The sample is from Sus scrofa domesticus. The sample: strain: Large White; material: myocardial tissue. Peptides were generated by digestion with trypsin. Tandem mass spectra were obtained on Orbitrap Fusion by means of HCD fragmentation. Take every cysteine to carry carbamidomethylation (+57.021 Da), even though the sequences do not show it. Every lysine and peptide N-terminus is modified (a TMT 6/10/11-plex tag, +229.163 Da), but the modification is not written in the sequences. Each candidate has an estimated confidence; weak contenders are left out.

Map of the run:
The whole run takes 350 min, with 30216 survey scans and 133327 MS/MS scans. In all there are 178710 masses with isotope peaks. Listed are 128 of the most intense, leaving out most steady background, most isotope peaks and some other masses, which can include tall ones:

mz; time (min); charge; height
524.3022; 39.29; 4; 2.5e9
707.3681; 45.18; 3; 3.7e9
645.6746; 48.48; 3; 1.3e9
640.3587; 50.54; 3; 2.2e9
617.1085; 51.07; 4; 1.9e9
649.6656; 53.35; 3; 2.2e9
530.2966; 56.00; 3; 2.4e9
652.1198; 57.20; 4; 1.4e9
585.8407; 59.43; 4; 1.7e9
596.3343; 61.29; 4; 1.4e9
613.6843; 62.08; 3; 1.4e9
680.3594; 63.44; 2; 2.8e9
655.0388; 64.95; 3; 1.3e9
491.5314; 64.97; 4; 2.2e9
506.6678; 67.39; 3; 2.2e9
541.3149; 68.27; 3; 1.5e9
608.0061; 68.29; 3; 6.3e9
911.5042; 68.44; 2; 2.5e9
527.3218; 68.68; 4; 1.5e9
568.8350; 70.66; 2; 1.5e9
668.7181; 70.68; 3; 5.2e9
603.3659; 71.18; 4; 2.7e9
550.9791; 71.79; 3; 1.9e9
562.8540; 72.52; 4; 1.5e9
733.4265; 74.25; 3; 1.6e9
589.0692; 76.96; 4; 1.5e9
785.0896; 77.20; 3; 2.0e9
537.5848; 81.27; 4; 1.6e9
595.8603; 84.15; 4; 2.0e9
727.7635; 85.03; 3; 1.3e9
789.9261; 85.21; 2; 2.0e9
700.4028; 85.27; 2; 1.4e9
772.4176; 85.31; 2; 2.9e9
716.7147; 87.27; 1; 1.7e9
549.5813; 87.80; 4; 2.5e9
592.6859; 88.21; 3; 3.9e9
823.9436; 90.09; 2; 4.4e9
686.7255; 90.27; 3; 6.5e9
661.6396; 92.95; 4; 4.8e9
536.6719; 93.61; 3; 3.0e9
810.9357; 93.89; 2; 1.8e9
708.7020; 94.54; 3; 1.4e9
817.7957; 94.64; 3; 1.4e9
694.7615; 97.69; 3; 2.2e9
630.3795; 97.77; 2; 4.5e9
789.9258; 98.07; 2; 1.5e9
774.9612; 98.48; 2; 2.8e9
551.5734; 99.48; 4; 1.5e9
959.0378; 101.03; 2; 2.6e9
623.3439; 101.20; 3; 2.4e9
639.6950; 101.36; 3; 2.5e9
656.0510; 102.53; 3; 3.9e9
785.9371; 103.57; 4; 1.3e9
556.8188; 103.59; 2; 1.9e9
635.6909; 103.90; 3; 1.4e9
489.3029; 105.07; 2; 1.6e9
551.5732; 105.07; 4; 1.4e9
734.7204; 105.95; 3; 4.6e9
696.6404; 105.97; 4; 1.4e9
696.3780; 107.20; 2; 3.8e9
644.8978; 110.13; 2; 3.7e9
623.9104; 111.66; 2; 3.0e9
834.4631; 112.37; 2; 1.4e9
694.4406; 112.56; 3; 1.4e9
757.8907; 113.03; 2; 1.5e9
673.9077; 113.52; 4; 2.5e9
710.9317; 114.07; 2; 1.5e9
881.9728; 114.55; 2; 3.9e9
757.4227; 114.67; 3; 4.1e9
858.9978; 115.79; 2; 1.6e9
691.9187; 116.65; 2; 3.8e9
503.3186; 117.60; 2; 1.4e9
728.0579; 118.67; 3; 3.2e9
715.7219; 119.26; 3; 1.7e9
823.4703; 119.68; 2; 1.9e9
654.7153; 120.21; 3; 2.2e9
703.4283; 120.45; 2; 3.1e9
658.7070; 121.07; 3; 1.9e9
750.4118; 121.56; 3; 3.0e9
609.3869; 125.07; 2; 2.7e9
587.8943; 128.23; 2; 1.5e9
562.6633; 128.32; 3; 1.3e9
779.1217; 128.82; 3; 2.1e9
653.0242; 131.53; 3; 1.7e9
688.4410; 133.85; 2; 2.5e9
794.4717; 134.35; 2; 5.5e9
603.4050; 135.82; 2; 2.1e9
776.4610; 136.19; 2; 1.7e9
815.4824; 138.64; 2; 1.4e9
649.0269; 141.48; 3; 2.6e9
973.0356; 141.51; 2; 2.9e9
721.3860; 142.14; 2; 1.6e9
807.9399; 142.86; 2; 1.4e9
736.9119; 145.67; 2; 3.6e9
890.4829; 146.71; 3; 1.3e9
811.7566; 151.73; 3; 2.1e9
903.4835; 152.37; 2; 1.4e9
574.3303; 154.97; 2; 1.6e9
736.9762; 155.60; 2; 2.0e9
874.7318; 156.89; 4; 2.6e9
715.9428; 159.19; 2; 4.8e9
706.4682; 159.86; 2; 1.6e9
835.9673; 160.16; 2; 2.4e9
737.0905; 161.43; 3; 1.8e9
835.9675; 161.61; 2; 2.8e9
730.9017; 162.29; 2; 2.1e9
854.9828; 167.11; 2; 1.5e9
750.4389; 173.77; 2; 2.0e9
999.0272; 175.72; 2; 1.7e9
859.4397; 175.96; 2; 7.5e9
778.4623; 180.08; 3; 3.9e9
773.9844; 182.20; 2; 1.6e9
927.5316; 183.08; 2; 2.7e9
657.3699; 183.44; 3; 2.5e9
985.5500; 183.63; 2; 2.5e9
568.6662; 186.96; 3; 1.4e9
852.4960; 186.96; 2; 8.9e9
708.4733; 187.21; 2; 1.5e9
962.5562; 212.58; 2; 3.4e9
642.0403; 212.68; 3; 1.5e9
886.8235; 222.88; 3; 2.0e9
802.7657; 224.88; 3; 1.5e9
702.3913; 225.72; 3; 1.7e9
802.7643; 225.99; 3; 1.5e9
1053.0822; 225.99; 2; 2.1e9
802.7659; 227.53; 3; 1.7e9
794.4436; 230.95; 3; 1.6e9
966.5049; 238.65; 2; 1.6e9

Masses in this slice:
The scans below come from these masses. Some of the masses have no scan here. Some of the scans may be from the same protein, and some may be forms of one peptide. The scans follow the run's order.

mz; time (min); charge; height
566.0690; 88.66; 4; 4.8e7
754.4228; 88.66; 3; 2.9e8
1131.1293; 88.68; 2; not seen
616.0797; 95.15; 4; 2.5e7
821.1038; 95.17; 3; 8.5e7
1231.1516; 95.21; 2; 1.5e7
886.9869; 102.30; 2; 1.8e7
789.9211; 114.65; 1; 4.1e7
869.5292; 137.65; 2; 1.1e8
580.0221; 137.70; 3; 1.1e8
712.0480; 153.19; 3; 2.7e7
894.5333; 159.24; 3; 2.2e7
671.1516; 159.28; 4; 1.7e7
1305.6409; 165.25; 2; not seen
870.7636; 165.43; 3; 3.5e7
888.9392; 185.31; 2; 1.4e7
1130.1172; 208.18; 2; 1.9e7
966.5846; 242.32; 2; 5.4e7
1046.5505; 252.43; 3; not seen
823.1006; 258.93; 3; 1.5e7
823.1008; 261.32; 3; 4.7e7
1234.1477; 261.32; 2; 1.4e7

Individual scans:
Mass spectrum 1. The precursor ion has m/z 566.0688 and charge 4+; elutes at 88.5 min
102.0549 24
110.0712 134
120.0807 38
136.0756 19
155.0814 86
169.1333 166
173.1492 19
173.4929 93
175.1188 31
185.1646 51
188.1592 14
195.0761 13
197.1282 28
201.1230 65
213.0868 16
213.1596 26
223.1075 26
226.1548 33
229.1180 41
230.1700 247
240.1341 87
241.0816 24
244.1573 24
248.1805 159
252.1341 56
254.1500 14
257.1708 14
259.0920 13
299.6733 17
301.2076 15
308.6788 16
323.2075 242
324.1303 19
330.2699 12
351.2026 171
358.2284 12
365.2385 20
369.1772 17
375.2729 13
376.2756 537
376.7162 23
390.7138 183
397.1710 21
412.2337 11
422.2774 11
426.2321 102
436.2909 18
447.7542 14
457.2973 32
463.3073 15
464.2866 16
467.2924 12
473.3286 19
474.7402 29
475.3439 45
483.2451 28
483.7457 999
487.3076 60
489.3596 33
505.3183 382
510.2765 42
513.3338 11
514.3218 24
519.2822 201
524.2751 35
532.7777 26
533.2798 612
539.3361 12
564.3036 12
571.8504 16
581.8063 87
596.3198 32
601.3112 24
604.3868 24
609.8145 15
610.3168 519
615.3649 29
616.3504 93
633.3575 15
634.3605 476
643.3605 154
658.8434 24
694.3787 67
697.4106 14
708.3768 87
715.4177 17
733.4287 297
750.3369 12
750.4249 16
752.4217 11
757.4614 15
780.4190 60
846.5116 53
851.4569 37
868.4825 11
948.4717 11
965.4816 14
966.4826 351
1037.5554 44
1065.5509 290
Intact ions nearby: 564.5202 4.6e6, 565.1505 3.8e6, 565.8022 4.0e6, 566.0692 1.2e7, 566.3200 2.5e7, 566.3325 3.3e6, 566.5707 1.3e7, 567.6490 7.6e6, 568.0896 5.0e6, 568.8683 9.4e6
Proposed peptides:
  AGVGEHADVPGPVIVEEK	confident, 99%
Protein: Titin (A0A8D1CN76)
Interpreted peaks: 483.7457 b8++ | 533.2798 b9++ | 376.2756 y1 | 610.3168 b11++ | 634.3605 y3 | 505.3183 y2 | 966.4826 b8 | 733.4287 y4 | 1065.5509 b9 | 230.1700 intact tag | 390.7138 b6++ | 351.2026 internal VPGP | 169.1333 internal VP-CO | 643.3605 b5 | 110.0712 immonium H | 426.2321 b7++ | 616.3504 y3-H2O | 708.3768 b13++ | 581.8063 b10++ | 155.0814 internal PG | 201.1230 internal VE-CO | 487.3076 y2-H2O | 780.4190 b6 | 252.1341 internal PGP | 846.5116 y5 | 185.1646 internal VI-CO | 1037.5554 a9 | 229.1180 internal VE | 851.4569 b7 | 524.2751 b9-H2O++ | 457.2973 b3 | 615.3649 a5 | 474.7402 b8-H2O++ | 197.1282 internal VP | 213.1596 internal VI | 244.1573 y2-H2O++ | 658.8434 b12++ | 241.0816 internal EE-H2O | 514.3218 b4 | 102.0549 immonium E | 601.3112 b11-H2O++ | 324.1303 internal GEH | 715.4177 y4-H2O | 369.1772 internal DVPG | 308.6788 y3-H2O++ | 464.2866 y6-H2O++ | 301.2076 b1 | 254.1500 internal VPG | 259.0920 internal EE | 358.2284 b2 | 948.4717 b8-H2O | 752.4217 a6

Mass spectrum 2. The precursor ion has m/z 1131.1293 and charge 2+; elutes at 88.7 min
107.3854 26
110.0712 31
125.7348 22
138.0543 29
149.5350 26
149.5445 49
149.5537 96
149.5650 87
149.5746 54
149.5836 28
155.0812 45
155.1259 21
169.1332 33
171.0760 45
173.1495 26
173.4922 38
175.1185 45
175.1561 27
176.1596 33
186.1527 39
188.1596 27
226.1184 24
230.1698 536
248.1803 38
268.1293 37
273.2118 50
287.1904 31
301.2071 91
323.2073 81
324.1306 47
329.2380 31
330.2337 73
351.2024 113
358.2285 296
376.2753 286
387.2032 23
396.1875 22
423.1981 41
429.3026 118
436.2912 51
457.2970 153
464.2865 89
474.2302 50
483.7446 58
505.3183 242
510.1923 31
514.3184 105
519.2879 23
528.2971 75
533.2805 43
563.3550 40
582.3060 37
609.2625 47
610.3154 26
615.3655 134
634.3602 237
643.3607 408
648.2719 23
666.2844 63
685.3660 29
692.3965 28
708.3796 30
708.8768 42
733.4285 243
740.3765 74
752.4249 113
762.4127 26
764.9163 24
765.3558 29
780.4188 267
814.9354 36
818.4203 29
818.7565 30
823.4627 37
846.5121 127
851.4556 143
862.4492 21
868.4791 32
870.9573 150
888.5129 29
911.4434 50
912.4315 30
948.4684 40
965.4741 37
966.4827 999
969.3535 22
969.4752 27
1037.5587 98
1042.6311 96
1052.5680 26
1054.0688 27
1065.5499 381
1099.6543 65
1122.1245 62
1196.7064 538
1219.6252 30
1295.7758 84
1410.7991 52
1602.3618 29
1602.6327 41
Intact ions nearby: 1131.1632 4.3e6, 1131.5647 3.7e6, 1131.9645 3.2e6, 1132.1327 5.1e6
The same neutral mass as scan 1, in a different charge state and at about the same time. The peaks in common include that scan's b9++, b11++, b13++, y1, y2, y3, y4 and y5.
Proposed peptides:
  AGVGEHADVPGPVIVEEK	confident, 99%
Protein: Titin (A0A8D1CN76)
Interpreted peaks: 966.4827 b8 | 1196.7064 y9 | 230.1698 intact tag | 643.3607 b5 | 1065.5499 b9 | 358.2285 b2 | 376.2753 y1 | 780.4188 b6 | 733.4285 y4 | 505.3183 y2 | 634.3602 y3 | 457.2970 b3 | 851.4556 b7 | 615.3655 a5 | 846.5121 y5 | 429.3026 a3 | 752.4249 a6 | 351.2024 internal VPGP | 514.3184 b4 | 1037.5587 a9 | 1042.6311 y7 | 301.2071 b1 | 464.2865 internal PGPVI | 1295.7758 y10 | 330.2337 a2 | 1099.6543 y8 | 1122.1245 p-H2O++ | 1410.7991 y11 | 273.2118 a1 | 324.1306 internal GEH | 155.0812 internal PG | 533.2805 b9++ | 708.8768 b13++ M+1 | 423.1981 internal VGEH | 948.4684 b8-H2O | 563.3550 internal PGPVIV | 823.4627 a7 | 110.0712 immonium H | 708.3796 b13++ | 1219.6252 b11 | 762.4127 b6-H2O | 610.3154 b11++ | 764.9163 b14++

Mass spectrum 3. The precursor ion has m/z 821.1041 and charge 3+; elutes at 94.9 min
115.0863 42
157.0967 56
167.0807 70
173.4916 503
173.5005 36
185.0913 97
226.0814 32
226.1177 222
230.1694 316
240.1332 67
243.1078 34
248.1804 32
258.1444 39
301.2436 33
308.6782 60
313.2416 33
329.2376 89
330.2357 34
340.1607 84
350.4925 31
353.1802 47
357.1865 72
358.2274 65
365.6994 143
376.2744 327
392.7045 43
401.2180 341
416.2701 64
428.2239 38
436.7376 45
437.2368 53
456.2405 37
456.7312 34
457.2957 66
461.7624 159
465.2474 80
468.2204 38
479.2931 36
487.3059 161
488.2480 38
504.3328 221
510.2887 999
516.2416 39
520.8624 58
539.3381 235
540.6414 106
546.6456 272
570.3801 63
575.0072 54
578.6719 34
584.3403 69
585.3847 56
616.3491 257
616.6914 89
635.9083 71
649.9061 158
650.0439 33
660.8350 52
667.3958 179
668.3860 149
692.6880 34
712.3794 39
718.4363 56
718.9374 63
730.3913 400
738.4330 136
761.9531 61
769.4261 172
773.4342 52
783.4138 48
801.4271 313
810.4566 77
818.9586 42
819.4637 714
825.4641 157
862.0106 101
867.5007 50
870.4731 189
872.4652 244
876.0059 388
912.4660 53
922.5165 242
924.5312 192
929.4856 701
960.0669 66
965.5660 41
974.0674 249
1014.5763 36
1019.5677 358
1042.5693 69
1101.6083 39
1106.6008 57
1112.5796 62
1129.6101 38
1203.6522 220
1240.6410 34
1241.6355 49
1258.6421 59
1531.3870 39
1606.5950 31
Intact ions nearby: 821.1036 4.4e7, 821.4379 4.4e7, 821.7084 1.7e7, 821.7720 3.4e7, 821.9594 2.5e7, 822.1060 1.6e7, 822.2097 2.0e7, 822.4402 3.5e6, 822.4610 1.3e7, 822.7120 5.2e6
Proposed peptides:
  VSAENAAGLSEPSPPSAYQK	confident, 99%
Protein: Titin (A0A8D1CN76)
Interpreted peaks: 510.2887 y7++ | 929.4856 b8 | 730.3913 b5 | 1019.5677 y7 | 376.2744 y1 | 230.1694 intact tag | 801.4271 b6 | 616.3491 b4 | 872.4652 b7 | 922.5165 y6 | 504.3328 y2 | 1203.6522 y9 | 667.3958 y3 | 487.3059 b3 | 461.7624 y6++ | 825.4641 y5 | 738.4330 y4 | 185.0913 internal PS | 329.2376 b1 | 167.0807 internal PS-H2O | 1042.5693 b9 | 240.1332 internal GLS-H2O | 416.2701 b2 | 1112.5796 b10-NH3 | 1258.6421 b11 | 1106.6008 y8 | 157.0967 internal PS-CO | 912.4660 b8-NH3 | 773.4342 a6 | 1241.6355 b11-H2O M+1 | 783.4138 b6-H2O | 353.1802 internal PPSA | 1101.6083 a10 | 712.3794 b5-H2O | 516.2416 internal PPSAY | 258.1444 internal GLS | 1129.6101 b10 | 1014.5763 a9 | 1240.6410 b11-H2O | 301.2436 a1

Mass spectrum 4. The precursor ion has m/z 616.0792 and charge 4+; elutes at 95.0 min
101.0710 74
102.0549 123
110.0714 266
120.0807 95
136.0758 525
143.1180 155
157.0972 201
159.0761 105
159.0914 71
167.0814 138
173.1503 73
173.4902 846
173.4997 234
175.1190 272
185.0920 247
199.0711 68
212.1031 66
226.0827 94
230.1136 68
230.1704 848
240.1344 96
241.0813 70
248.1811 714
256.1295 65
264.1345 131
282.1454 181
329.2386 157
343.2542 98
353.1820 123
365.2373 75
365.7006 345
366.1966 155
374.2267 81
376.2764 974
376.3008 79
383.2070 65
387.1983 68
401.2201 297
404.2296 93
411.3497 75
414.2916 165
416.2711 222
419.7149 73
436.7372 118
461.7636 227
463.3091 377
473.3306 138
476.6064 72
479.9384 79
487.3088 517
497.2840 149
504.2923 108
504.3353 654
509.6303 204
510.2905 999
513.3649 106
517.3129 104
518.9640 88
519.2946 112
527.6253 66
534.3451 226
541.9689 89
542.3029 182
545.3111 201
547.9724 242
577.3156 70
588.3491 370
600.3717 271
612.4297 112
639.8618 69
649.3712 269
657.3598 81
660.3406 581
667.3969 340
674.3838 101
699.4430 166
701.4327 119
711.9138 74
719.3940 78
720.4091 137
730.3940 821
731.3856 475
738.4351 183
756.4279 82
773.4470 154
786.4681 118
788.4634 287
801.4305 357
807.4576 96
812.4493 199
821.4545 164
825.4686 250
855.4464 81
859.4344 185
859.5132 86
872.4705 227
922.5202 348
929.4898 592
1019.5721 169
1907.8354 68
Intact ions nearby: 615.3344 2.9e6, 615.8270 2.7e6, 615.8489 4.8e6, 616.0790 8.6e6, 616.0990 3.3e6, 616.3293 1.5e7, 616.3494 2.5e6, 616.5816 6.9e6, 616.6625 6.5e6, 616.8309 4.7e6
Same neutral mass as scan 3, in a different charge state and at about the same time. The peaks in common include scan 3's y2, y3, y4, y5, y6, y6++, y7 and y7++.
Proposed peptides:
  VSAENAAGLSEPSPPSAYQK	confident, 99%
Protein: Titin (A0A8D1CN76)
Interpreted peaks: 510.2905 y7++ | 376.2764 y1 | 230.1704 intact tag | 730.3940 b5 | 504.3353 y2 | 929.4898 b8 | 136.0758 immonium Y | 487.3088 b3 | 801.4305 b6 | 922.5202 y6 | 667.3969 y3 | 825.4686 y5 | 872.4705 b7 | 461.7636 y6++ | 416.2711 b2 | 738.4351 y4 | 282.1454 internal PSP | 1019.5721 y7 | 329.2386 b1 | 264.1345 internal PSP-H2O | 102.0549 immonium E | 353.1820 internal PPSA | 807.4576 y5-H2O | 404.2296 y5-H2O++ | 855.4464 b7-NH3 | 101.0710 immonium Q | 256.1295 internal PSA
Probably co-isolated: SVEDAQEASLALTQR (3+), giving 175.1190 y1 | 517.3129 y4 | 545.3111 b3 | 588.3491 y5 | 660.3406 b4 | 701.4327 y6 | 788.4634 y7 | 859.4344 b6

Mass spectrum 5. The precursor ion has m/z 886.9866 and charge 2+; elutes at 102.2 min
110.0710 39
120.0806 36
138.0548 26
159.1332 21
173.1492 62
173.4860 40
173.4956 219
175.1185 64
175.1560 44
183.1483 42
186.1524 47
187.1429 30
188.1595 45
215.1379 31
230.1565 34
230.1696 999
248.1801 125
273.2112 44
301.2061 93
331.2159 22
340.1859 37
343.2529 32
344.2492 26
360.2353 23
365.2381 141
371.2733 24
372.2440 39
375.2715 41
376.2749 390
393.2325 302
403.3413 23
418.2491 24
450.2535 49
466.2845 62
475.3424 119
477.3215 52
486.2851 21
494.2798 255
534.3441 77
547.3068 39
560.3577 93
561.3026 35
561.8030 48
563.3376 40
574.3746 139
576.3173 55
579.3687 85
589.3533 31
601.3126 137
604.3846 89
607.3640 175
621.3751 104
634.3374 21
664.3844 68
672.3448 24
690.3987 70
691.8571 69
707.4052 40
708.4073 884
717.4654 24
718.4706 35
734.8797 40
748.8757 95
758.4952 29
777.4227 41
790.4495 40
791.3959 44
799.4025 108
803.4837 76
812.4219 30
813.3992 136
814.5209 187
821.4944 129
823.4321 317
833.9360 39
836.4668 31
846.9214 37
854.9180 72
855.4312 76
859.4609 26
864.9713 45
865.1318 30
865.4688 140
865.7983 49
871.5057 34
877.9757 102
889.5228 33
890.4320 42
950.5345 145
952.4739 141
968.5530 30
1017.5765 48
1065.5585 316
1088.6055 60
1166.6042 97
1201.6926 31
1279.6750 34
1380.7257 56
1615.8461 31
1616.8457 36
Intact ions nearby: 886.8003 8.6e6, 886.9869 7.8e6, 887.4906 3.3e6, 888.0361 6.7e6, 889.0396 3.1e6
Proposed peptides:
  YTLTLEN[Deamidated]SSGTK	fairly confident, 85%
Protein: Titin (A0A8D1CN76)
Interpreted peaks: 230.1696 intact tag | 708.4073 b4 | 376.2749 y1 | 823.4321 y6 | 1065.5585 b7 | 393.2325 b1 | 494.2798 b2 | 607.3640 b3 | 950.5345 b6 | 365.2381 a1 | 952.4739 y7 | 821.4944 b5 | 621.3751 y4 | 877.9757 p-H2O++ | 1166.6042 y9 | 579.3687 a3 | 534.3441 y3 | 803.4837 b5-H2O | 690.3987 b4-H2O | 466.2845 a2 | 1380.7257 y11 | 477.3215 y2 | 1279.6750 y10 | 215.1379 internal TL | 589.3533 b3-H2O | 187.1429 internal TL-CO

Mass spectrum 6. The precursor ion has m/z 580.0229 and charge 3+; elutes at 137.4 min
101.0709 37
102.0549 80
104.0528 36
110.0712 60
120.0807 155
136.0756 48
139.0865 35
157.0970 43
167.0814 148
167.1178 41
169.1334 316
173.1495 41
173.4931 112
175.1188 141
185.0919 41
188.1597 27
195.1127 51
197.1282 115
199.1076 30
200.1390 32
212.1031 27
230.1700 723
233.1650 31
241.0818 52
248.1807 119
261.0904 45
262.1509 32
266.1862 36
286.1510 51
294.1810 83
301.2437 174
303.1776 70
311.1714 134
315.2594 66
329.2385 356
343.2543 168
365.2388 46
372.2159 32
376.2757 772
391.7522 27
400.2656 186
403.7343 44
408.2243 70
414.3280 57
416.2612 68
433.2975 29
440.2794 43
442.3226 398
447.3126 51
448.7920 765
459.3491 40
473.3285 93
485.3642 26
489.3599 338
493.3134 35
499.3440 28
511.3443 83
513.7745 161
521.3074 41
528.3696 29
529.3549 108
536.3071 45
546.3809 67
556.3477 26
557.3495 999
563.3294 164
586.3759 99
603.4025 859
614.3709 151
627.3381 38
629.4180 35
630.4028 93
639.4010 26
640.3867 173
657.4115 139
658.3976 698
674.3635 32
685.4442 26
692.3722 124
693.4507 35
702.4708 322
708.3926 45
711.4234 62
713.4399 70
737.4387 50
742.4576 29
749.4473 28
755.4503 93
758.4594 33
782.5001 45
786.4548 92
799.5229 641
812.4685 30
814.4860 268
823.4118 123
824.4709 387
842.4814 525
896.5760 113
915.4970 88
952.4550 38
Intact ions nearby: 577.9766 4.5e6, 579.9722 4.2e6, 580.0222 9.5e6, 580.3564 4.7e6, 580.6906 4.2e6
Proposed peptides:
  VLDTPSPPVNLK	confident, 99%
Protein: Titin (A0A8D1CN76)
Interpreted peaks: 557.3495 b3 | 603.4025 y3 | 376.2757 y1 | 448.7920 y6++ | 230.1700 intact tag | 658.3976 b4 | 799.5229 y5 | 842.4814 b6 | 442.3226 b2 | 824.4709 b6-H2O | 329.2385 b1 | 489.3599 y2 | 702.4708 y4 | 169.1334 internal PV-CO | 814.4860 a6 | 400.2656 y5++ | 301.2437 a1 | 640.3867 b4-H2O | 167.0814 internal PS-H2O | 311.1714 internal PVN | 197.1282 internal PV | 896.5760 y6 | 529.3549 a3 | 586.3759 y3-NH3 | 630.4028 a4 | 755.4503 b5 | 294.1810 internal PPV | 408.2243 internal PPVN | 414.3280 a2 | 195.1127 internal PP | 737.4387 b5-H2O | 782.5001 y5-NH3 | 157.0970 internal PS-CO | 440.2794 y6-NH3++ | 521.3074 internal PPVNL | 167.1178 internal PP-CO | 185.0919 internal PS | 199.1076 internal TP | 391.7522 y5-NH3++ | 685.4442 y4-NH3

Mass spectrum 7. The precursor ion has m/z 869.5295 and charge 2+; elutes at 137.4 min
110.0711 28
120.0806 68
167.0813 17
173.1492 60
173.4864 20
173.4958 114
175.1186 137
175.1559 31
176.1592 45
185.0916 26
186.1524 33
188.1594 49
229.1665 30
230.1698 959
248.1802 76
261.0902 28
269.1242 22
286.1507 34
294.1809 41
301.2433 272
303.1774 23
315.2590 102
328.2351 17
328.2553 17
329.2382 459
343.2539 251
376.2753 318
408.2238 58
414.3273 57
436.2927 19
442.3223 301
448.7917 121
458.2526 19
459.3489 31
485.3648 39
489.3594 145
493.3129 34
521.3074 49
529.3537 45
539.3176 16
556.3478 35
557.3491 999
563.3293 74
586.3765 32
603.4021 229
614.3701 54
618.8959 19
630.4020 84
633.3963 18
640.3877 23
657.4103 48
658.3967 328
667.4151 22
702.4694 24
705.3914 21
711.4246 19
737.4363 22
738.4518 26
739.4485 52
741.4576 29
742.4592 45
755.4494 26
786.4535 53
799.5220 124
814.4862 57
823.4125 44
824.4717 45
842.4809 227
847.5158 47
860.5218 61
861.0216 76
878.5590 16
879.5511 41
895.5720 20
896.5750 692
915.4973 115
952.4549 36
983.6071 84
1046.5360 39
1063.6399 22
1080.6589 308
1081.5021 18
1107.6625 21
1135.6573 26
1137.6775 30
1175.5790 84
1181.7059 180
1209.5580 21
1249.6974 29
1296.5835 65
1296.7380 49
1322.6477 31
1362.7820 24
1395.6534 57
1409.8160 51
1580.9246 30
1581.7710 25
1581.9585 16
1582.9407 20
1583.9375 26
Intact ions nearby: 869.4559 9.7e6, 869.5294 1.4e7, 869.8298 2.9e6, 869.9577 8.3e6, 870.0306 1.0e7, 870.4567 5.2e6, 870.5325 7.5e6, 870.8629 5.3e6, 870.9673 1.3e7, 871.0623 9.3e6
Same neutral mass as scan 6, at another charge and at about the same time. Recurring here: scan 6's b6, y1, y2, y3, y4, y5, y6 and y6++.
Proposed peptides:
  VLDTPSPPVNLK	confident, 99%
Protein: Titin (A0A8D1CN76)
Interpreted peaks: 557.3491 b3 | 230.1698 intact tag | 896.5750 y6 | 329.2382 b1 | 658.3967 b4 | 376.2753 y1 | 1080.6589 y8 | 442.3223 b2 | 301.2433 a1 | 603.4021 y3 | 842.4809 b6 | 1181.7059 y9 | 489.3594 y2 | 799.5220 y5 | 448.7917 y6++ | 630.4020 a4 | 983.6071 y7 | 861.0216 p-NH3++ | 860.5218 p-H2O++ | 408.2238 internal PPVN | 414.3273 a2 | 814.4862 a6 | 1409.8160 y11 | 1296.7380 y10 | 521.3074 internal PPVNL | 824.4717 b6-H2O | 529.3537 a3 | 879.5511 y6-NH3 | 294.1809 internal PPV | 586.3765 y3-NH3 | 1249.6974 b10 | 185.0916 internal PS | 1135.6573 b9 | 755.4494 b5 | 1362.7820 b11 | 702.4694 y4 | 640.3877 b4-H2O | 737.4363 b5-H2O | 1063.6399 y8-NH3 | 1107.6625 a9 | 167.0813 internal PS-H2O

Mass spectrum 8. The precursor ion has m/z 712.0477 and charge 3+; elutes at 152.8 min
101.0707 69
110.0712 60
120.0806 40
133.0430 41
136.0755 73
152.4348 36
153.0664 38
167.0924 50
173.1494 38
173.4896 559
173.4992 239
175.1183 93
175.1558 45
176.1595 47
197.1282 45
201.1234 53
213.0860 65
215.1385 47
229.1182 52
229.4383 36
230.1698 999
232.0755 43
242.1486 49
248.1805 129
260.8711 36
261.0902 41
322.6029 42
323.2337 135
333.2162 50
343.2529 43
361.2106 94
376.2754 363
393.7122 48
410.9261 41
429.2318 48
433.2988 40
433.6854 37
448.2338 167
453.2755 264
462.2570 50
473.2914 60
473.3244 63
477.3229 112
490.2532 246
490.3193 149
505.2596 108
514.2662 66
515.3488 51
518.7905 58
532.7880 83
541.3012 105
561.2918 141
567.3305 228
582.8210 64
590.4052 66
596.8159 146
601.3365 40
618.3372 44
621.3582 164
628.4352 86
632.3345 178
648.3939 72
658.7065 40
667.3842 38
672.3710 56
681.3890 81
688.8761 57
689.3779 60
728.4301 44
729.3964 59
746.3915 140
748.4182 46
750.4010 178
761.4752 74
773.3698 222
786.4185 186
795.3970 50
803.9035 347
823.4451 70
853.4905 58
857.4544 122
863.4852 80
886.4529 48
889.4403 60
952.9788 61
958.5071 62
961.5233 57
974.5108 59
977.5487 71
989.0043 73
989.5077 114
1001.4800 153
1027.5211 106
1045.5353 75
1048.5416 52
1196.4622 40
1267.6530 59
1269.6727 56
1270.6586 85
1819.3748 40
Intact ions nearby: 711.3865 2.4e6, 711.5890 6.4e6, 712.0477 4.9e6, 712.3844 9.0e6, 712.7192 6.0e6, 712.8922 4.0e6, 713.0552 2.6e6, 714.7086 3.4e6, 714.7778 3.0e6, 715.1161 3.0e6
Proposed peptides:
  MEAPDLDLDMELRK	confident, 99%
Protein: Titin (A0A8D1CN76)
Interpreted peaks: 230.1698 intact tag | 376.2754 y1 | 453.2755 y5++ | 490.2532 b2 | 567.3305 y7++ | 773.3698 b5 | 1001.4800 b7 | 561.2918 b3 | 323.2337 y3++ | 361.2106 b1 | 628.4352 y3-NH3 | 681.3890 y9++ | 515.3488 y2-NH3 | 333.2162 a1 | 462.2570 a2 | 886.4529 b6
Probably co-isolated: LEEAGGATSVQIEMNK (3+), giving 490.3193 y2 | 601.3365 b3 | 621.3582 y3 | 729.3964 b5 | 750.4010 y4 | 786.4185 b6 | 857.4544 b7 | 863.4852 y5 | 958.5071 b8 | 1045.5353 b9

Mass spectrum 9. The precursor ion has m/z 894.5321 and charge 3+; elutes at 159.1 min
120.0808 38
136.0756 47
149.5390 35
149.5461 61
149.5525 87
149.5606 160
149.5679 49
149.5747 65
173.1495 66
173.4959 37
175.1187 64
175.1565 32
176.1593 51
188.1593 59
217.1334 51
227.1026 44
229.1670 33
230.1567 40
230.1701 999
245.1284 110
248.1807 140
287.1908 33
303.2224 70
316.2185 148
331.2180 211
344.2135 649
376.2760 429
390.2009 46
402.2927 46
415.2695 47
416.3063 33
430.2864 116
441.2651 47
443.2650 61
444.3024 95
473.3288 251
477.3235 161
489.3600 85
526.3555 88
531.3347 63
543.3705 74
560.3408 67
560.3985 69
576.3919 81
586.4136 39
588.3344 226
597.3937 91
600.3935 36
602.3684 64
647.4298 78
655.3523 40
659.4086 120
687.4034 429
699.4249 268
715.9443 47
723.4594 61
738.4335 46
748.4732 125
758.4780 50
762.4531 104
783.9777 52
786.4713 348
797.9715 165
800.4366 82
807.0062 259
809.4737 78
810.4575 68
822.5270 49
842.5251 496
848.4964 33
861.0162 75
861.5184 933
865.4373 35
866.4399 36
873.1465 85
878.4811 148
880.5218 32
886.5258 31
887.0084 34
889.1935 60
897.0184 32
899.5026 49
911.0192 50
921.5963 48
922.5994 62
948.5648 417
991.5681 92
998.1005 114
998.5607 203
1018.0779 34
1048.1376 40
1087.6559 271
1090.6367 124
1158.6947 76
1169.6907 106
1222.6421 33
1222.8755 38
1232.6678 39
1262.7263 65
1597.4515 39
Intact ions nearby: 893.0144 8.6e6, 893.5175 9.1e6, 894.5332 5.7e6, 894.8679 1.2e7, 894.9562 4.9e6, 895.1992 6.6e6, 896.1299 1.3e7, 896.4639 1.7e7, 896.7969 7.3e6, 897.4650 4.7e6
Proposed peptides:
  NPFVVPDAPKAPEITAVTK	confident, 99%
Protein: Titin (A0A8D1CN76)
Interpreted peaks: 230.1701 intact tag | 344.2135 b1 | 842.5251 y12++ | 376.2760 y1 | 687.4034 b4 | 948.5648 y14++ | 786.4713 b5 | 1087.6559 y8 | 807.0062 y11++ | 588.3344 b3 | 797.9715 b11++ | 477.3235 y2 | 316.2185 a1 | 748.4732 y5 | 659.4086 a4 | 998.1005 y15++ | 245.1284 internal PF | 1169.6907 y18++ | 762.4531 b10++ | 597.3937 internal APKA | 526.3555 internal APK | 576.3919 y3 | 647.4298 y4 | 809.4737 internal PDAPKA | 1158.6947 y9 | 560.3408 a3 | 443.2650 internal PFVV | 217.1334 internal PF-CO | 911.0192 b13++ | 758.4780 y10++ | 441.2651 b2 | 738.4335 internal PDAPK | 227.1026 internal PE | 120.0808 immonium F | 1018.0779 b15++
Probably co-isolated: TVTAM[Oxidation]DVVYALK (2+), giving 430.2864 b2 | 489.3600 y2 | 531.3347 b3 | 560.3985 y3 | 602.3684 b4 | 723.4594 y4 | 822.5270 y5 | 921.5963 y6

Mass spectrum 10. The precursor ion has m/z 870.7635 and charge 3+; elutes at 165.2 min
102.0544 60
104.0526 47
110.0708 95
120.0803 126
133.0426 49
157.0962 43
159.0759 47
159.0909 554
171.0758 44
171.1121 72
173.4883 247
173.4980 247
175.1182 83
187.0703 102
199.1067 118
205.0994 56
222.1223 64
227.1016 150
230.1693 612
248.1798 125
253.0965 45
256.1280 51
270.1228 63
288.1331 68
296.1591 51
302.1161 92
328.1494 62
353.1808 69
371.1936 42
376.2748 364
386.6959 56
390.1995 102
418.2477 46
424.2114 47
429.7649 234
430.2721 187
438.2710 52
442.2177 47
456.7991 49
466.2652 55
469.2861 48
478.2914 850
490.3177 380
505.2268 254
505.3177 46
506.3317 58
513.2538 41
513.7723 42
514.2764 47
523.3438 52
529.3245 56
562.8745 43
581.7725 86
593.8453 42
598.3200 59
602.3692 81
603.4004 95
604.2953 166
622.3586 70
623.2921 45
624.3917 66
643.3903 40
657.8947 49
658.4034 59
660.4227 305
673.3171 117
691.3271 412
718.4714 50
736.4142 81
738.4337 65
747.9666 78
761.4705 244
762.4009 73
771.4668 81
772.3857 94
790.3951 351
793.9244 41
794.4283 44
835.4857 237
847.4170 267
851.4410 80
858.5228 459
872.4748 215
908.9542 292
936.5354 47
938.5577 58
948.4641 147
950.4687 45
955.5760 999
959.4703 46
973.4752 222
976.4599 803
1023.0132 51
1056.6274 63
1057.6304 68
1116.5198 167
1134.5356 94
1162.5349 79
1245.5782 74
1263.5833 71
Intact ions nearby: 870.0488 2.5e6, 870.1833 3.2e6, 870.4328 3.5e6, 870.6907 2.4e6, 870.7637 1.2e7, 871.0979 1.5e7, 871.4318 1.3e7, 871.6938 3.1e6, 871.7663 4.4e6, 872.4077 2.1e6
Proposed peptides:
  CDVSVGEWTMCTPPTGINK	confident, 99%
Protein: Titin (A0A8D1CN76)
Interpreted peaks: 955.5760 y7 | 478.2914 y7++ | 976.4599 b7 | 230.1693 intact tag | 159.0909 immonium W | 858.5228 y6 | 691.3271 b4 | 490.3177 y2 | 376.2748 y1 | 790.3951 b5 | 660.4227 y4 | 847.4170 b6 | 505.2268 b2 | 761.4705 y5 | 429.7649 y6++ | 604.2953 b3 | 948.4641 a7 | 199.1067 internal TP | 673.3171 b4-H2O | 187.0703 internal GE | 390.1995 b1 | 603.4004 y3 | 1134.5356 a8 | 772.3857 b5-H2O | 1162.5349 b8 | 1245.5782 b9-H2O | 762.4009 a5 | 171.1121 internal GI | 1263.5833 b9 | 353.1808 internal PPTG | 1057.6304 y8 M+1 | 288.1331 internal WT | 270.1228 internal WT-H2O | 1056.6274 y8 | 102.0544 immonium E | 938.5577 y7-NH3 | 466.2652 internal PPTGI | 296.1591 internal TPP | 256.1280 internal PTG | 133.0426 immonium C(cam) | 469.2861 y7-H2O++ | 159.0759 internal TG | 104.0526 immonium M | 157.0962 internal VG | 643.3903 y4-NH3

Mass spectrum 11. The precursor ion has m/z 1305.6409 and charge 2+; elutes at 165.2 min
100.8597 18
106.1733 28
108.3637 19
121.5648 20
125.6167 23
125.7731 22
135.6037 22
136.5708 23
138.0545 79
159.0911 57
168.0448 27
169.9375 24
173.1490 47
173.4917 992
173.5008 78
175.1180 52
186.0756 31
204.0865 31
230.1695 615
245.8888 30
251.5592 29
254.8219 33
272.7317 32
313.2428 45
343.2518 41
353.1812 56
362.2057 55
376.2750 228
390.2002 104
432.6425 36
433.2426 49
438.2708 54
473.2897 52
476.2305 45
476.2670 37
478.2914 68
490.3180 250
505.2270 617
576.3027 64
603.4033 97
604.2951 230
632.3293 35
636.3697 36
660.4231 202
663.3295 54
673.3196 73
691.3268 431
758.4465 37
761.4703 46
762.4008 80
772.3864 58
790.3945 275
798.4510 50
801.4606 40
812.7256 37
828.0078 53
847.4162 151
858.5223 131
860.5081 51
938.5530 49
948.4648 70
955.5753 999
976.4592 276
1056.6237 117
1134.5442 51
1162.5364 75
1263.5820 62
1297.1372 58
The same neutral mass as scan 10, in a different charge state and at about the same time. Recurring here: that scan's y1, y2, y3, y4, y5, y6, y7 and y8.
Proposed peptides:
  CDVSVGEWTMCTPPTGINK	confident, 99%
Protein: Titin (A0A8D1CN76)
Interpreted peaks: 955.5753 y7 | 505.2270 b2 | 230.1695 intact tag | 691.3268 b4 | 976.4592 b7 | 790.3945 b5 | 490.3180 y2 | 604.2951 b3 | 376.2750 y1 | 660.4231 y4 | 847.4162 b6 | 858.5223 y6 | 1056.6237 y8 | 390.2002 b1 | 603.4033 y3 | 762.4008 a5 | 1162.5364 b8 | 673.3196 b4-H2O | 948.4648 a7 | 576.3027 a3 | 1263.5820 b9 | 772.3864 b5-H2O | 1297.1372 p-NH3++ | 159.0911 immonium W | 353.1812 internal PPTG | 362.2057 a1 | 663.3295 a4 | 473.2897 y2-NH3 | 1134.5442 a8 | 938.5530 y7-NH3 | 761.4703 y5

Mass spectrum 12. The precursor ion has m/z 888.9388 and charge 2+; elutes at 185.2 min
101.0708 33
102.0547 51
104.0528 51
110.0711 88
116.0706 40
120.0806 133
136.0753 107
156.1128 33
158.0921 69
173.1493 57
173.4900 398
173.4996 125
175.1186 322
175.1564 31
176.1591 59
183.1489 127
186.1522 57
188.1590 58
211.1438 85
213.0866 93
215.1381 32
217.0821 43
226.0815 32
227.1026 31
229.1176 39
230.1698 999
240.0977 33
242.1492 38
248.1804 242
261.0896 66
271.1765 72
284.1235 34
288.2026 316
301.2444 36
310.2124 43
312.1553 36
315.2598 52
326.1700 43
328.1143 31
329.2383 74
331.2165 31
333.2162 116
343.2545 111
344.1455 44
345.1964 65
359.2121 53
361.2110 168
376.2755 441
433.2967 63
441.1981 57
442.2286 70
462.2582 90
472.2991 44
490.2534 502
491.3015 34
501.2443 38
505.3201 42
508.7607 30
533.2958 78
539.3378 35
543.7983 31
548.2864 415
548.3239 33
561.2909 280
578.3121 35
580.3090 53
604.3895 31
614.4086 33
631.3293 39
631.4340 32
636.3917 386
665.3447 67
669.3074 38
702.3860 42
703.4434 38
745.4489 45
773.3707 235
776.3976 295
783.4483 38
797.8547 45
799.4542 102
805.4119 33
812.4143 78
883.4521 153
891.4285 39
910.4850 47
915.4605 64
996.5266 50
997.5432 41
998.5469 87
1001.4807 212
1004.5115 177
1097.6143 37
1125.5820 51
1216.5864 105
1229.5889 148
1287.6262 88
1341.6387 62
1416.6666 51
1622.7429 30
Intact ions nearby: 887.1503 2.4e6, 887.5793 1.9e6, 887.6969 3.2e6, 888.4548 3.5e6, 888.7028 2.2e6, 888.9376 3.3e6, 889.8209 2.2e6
Against scan 8, this peptide measures about 357.26 Da lighter. The peaks in common include that scan's b1, b2, b3, b5 and b7.
Proposed peptides:
  MEAPDLDLDMELR	confident, 99%
Protein: Titin (A0A8D1CN76)
Interpreted peaks: 230.1698 intact tag | 490.2534 b2 | 548.2864 y4 | 175.1186 y1 | 288.2026 y2 | 776.3976 y6 | 561.2909 b3 | 773.3707 b5 | 1001.4807 b7 | 1004.5115 y8 | 361.2110 b1 | 1229.5889 b9 | 333.2162 a1 | 1216.5864 y10 | 462.2582 a2 | 1287.6262 y11 | 533.2958 a3 | 271.1765 y2-NH3 | 158.0921 y1-NH3 | 441.1981 internal PDLD | 102.0547 immonium E | 1416.6666 y12 | 104.0528 immonium M | 344.1455 internal DLD | 326.1700 internal PDL | 891.4285 y7 | 669.3074 internal PDLDLD | 284.1235 internal APD

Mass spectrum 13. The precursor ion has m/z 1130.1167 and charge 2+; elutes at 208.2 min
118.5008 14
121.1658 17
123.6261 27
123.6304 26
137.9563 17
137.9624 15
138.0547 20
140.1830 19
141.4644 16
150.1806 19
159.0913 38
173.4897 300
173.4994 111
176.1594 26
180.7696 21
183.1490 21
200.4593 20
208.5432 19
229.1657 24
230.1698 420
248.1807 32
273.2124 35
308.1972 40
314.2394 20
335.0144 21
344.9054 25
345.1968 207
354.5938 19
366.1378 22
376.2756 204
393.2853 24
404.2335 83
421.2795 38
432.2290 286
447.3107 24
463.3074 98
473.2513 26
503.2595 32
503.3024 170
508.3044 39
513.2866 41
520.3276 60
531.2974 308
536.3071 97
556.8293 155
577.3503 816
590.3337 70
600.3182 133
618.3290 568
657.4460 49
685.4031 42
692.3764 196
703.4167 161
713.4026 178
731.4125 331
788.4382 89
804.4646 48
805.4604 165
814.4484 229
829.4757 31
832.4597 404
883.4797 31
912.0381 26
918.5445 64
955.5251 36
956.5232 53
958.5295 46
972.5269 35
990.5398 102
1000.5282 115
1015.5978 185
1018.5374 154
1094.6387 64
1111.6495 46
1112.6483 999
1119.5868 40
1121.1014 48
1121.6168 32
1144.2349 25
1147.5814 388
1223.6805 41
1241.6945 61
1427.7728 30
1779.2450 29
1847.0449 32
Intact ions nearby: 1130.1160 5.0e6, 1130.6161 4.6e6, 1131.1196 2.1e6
Proposed peptides:
  DSVSITWEPPLLDGGSK	confident, 99%
Protein: Titin (A0A8D1CN76)
Interpreted peaks: 1112.6483 y9 | 577.3503 y4 | 618.3290 b4 | 230.1698 intact tag | 832.4597 b6 | 1147.5814 b8 | 731.4125 b5 | 531.2974 b3 | 432.2290 b2 | 814.4484 b6-H2O | 345.1968 b1 | 376.2756 y1 | 692.3764 y5 | 1015.5978 y8 | 713.4026 b5-H2O | 503.3024 a3 | 805.4604 y6 | 703.4167 a5 | 556.8293 y9++ | 1018.5374 b7 | 600.3182 b4-H2O | 1000.5282 b7-H2O | 990.5398 a7 | 463.3074 y2 | 536.3071 internal PPLLD | 788.4382 y6-NH3 | 404.2335 a2 | 590.3337 a4 | 918.5445 y7 | 1094.6387 y9-H2O | 1241.6945 y10 | 520.3276 y3 | 1121.1014 p-H2O++ | 804.4646 a6 | 513.2866 b3-H2O | 1223.6805 y10-H2O | 308.1972 internal PPL | 1119.5868 a8 | 508.3044 y8++ | 159.0913 immonium W | 421.2795 internal PPLL | 1427.7728 y11

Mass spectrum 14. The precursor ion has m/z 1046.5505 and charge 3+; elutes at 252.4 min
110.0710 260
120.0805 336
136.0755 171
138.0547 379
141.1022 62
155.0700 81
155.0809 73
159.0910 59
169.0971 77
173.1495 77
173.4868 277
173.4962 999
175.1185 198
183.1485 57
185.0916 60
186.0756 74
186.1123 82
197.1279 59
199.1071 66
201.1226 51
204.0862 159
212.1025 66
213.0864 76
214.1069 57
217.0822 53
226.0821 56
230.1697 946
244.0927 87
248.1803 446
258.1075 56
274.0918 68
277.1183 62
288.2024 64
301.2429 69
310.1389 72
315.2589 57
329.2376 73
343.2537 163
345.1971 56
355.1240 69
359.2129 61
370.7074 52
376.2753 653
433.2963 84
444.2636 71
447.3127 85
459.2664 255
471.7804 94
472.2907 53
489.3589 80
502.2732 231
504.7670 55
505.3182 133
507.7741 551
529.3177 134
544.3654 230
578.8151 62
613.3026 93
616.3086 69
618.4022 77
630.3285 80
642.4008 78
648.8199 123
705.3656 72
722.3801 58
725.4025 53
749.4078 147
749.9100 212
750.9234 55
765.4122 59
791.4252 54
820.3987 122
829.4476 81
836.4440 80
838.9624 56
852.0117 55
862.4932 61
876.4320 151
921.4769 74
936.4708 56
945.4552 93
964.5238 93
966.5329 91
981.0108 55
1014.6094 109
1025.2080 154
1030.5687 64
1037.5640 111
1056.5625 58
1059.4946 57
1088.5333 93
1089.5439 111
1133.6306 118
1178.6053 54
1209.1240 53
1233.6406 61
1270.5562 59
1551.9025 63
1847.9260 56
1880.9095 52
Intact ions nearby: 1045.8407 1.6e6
Proposed peptides:
  VDGEIRDAAIIDSTSSFTSLVLDNVNR selected as M+1	fairly confident, 90%
Protein: Titin (A0A8D1CN76)
Interpreted peaks: 230.1697 intact tag | 507.7741 b7++ | 120.0805 immonium F | 502.2732 y4 | 749.9100 b12++ M+1 | 175.1185 y1 | 749.4078 b12++ | 1089.5439 b19-NH3++ | 829.4476 y7 | 630.3285 b4 | 921.4769 b16-H2O++ | 329.2376 b1 | 444.2636 b2 | 301.2429 a1 | 578.8151 b9++ | 725.4025 b5-H2O

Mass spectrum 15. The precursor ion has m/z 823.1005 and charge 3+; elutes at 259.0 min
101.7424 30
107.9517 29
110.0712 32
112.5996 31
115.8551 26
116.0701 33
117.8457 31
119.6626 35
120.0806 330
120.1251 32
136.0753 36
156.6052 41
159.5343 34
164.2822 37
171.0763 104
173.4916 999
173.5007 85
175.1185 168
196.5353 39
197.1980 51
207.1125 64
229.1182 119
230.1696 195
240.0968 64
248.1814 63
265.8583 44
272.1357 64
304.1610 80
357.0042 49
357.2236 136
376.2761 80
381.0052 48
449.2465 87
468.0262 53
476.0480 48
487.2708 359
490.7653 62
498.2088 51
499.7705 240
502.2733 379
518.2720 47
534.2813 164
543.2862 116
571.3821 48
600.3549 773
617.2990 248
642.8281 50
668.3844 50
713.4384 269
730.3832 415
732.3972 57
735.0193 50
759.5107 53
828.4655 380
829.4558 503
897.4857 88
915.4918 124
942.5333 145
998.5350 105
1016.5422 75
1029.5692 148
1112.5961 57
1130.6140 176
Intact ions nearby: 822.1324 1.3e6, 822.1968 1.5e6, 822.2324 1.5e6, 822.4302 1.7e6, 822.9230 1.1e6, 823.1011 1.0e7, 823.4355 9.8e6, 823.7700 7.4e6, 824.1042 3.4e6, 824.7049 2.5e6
Proposed peptides:
  DAAIIDSTSSFTSLVLDNVNR	confident, 99%
Protein: Titin (A0A8D1CN76)
Interpreted peaks: 600.3549 b4 | 829.4558 y7 | 730.3832 y6 | 828.4655 b6 | 502.2733 y4 | 487.2708 b3 | 120.0806 immonium F | 713.4384 b5 | 617.2990 y5 | 230.1696 intact tag | 1130.6140 y10 | 175.1185 y1 | 1029.5692 y9 | 942.5333 y8 | 915.4918 b7 | 229.1182 internal ID | 998.5350 b8-H2O | 897.4857 b7-H2O | 1016.5422 b8 | 272.1357 y2-NH3 | 1112.5961 y10-H2O

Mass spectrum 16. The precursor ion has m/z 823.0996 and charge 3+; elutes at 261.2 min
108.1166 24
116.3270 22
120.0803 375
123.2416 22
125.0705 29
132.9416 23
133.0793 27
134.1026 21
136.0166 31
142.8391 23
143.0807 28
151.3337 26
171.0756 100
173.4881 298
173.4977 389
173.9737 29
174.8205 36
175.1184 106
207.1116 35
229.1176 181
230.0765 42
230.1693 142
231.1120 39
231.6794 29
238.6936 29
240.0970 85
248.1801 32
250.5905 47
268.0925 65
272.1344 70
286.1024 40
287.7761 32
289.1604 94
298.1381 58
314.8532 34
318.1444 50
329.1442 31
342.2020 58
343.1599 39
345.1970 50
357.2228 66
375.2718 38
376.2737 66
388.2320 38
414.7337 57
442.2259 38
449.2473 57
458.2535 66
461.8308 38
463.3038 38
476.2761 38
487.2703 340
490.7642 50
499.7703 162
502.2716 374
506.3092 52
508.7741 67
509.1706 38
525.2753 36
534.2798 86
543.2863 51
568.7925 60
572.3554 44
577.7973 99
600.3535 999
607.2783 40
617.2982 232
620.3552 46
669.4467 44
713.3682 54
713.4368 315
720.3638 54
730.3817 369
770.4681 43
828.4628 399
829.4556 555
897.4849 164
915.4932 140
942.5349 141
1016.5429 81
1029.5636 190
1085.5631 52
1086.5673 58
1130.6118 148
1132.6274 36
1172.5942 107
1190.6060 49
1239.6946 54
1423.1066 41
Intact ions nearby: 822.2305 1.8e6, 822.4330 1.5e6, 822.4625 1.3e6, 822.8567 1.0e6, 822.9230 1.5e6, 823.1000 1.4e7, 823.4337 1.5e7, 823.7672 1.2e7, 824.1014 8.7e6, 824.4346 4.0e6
The same precursor as scan 15, but 2 min later. Shared peaks include scan 15's y1, y4, y5, y6, y7, y8, y9 and y10.
Proposed peptides:
  DAAIIDSTSSFTSLVLDNVNR	confident, 99%
Protein: Titin (A0A8D1CN76)
Interpreted peaks: 600.3535 b4 | 829.4556 y7 | 828.4628 b6 | 120.0803 immonium F | 502.2716 y4 | 730.3817 y6 | 487.2703 b3 | 713.4368 b5 | 617.2982 y5 | 1029.5636 y9 | 229.1176 internal ID | 897.4849 b7-H2O | 1130.6118 y10 | 230.1693 intact tag | 942.5349 y8 | 915.4932 b7 | 1172.5942 b10-H2O | 175.1184 y1 | 289.1604 y2 | 1016.5429 b8 | 272.1344 y2-NH3 | 1086.5673 b9-H2O M+1 | 342.2020 internal IID | 1085.5631 b9-H2O | 345.1970 b1 | 1190.6060 b10 | 572.3554 a4 | 230.0765 internal DN | 343.1599 internal LDN | 388.2320 y3 | 442.2259 internal VLDN | 329.1442 internal DNV | 143.0807 internal AA

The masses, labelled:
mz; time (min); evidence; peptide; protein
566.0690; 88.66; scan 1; AGVGEHADVPGPVIVEEK; Titin (A0A8D1CN76)
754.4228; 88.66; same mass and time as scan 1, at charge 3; AGVGEHADVPGPVIVEEK; Titin (A0A8D1CN76)
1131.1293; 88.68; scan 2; AGVGEHADVPGPVIVEEK; Titin (A0A8D1CN76)
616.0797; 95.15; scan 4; VSAENAAGLSEPSPPSAYQK; Titin (A0A8D1CN76)
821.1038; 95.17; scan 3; VSAENAAGLSEPSPPSAYQK; Titin (A0A8D1CN76)
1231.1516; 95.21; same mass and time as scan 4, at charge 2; VSAENAAGLSEPSPPSAYQK; Titin (A0A8D1CN76)
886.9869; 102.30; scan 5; YTLTLEN[Deamidated]SSGTK; Titin (A0A8D1CN76)
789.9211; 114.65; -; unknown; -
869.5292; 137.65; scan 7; VLDTPSPPVNLK; Titin (A0A8D1CN76)
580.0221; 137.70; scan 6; VLDTPSPPVNLK; Titin (A0A8D1CN76)
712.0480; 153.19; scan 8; MEAPDLDLDMELRK; Titin (A0A8D1CN76)
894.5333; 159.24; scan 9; NPFVVPDAPKAPEITAVTK; Titin (A0A8D1CN76)
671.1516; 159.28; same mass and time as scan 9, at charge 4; NPFVVPDAPKAPEITAVTK; Titin (A0A8D1CN76)
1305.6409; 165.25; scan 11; CDVSVGEWTMCTPPTGINK; Titin (A0A8D1CN76)
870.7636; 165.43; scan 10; CDVSVGEWTMCTPPTGINK; Titin (A0A8D1CN76)
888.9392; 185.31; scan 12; MEAPDLDLDMELR; Titin (A0A8D1CN76)
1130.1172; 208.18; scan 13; DSVSITWEPPLLDGGSK; Titin (A0A8D1CN76)
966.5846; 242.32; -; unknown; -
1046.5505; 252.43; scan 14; VDGEIRDAAIIDSTSSFTSLVLDNVNR selected as M+1; Titin (A0A8D1CN76)
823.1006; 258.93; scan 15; DAAIIDSTSSFTSLVLDNVNR; Titin (A0A8D1CN76)
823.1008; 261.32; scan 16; DAAIIDSTSSFTSLVLDNVNR; Titin (A0A8D1CN76)
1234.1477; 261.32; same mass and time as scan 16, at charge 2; DAAIIDSTSSFTSLVLDNVNR; Titin (A0A8D1CN76)

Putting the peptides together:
- Scans 1, 2, 3, 4, 5, 6, 7, 8, 9, 10, 11, 12, 13, 14, 15 and 16: 11 peptides of Titin (A0A8D1CN76). These scans cover residues 16329-16347, 16408-16427, 16474-16492, 16516-16547, 16576-16602, 16608-16619, 16627-16638 and 16645-16661 of its 27023 residues.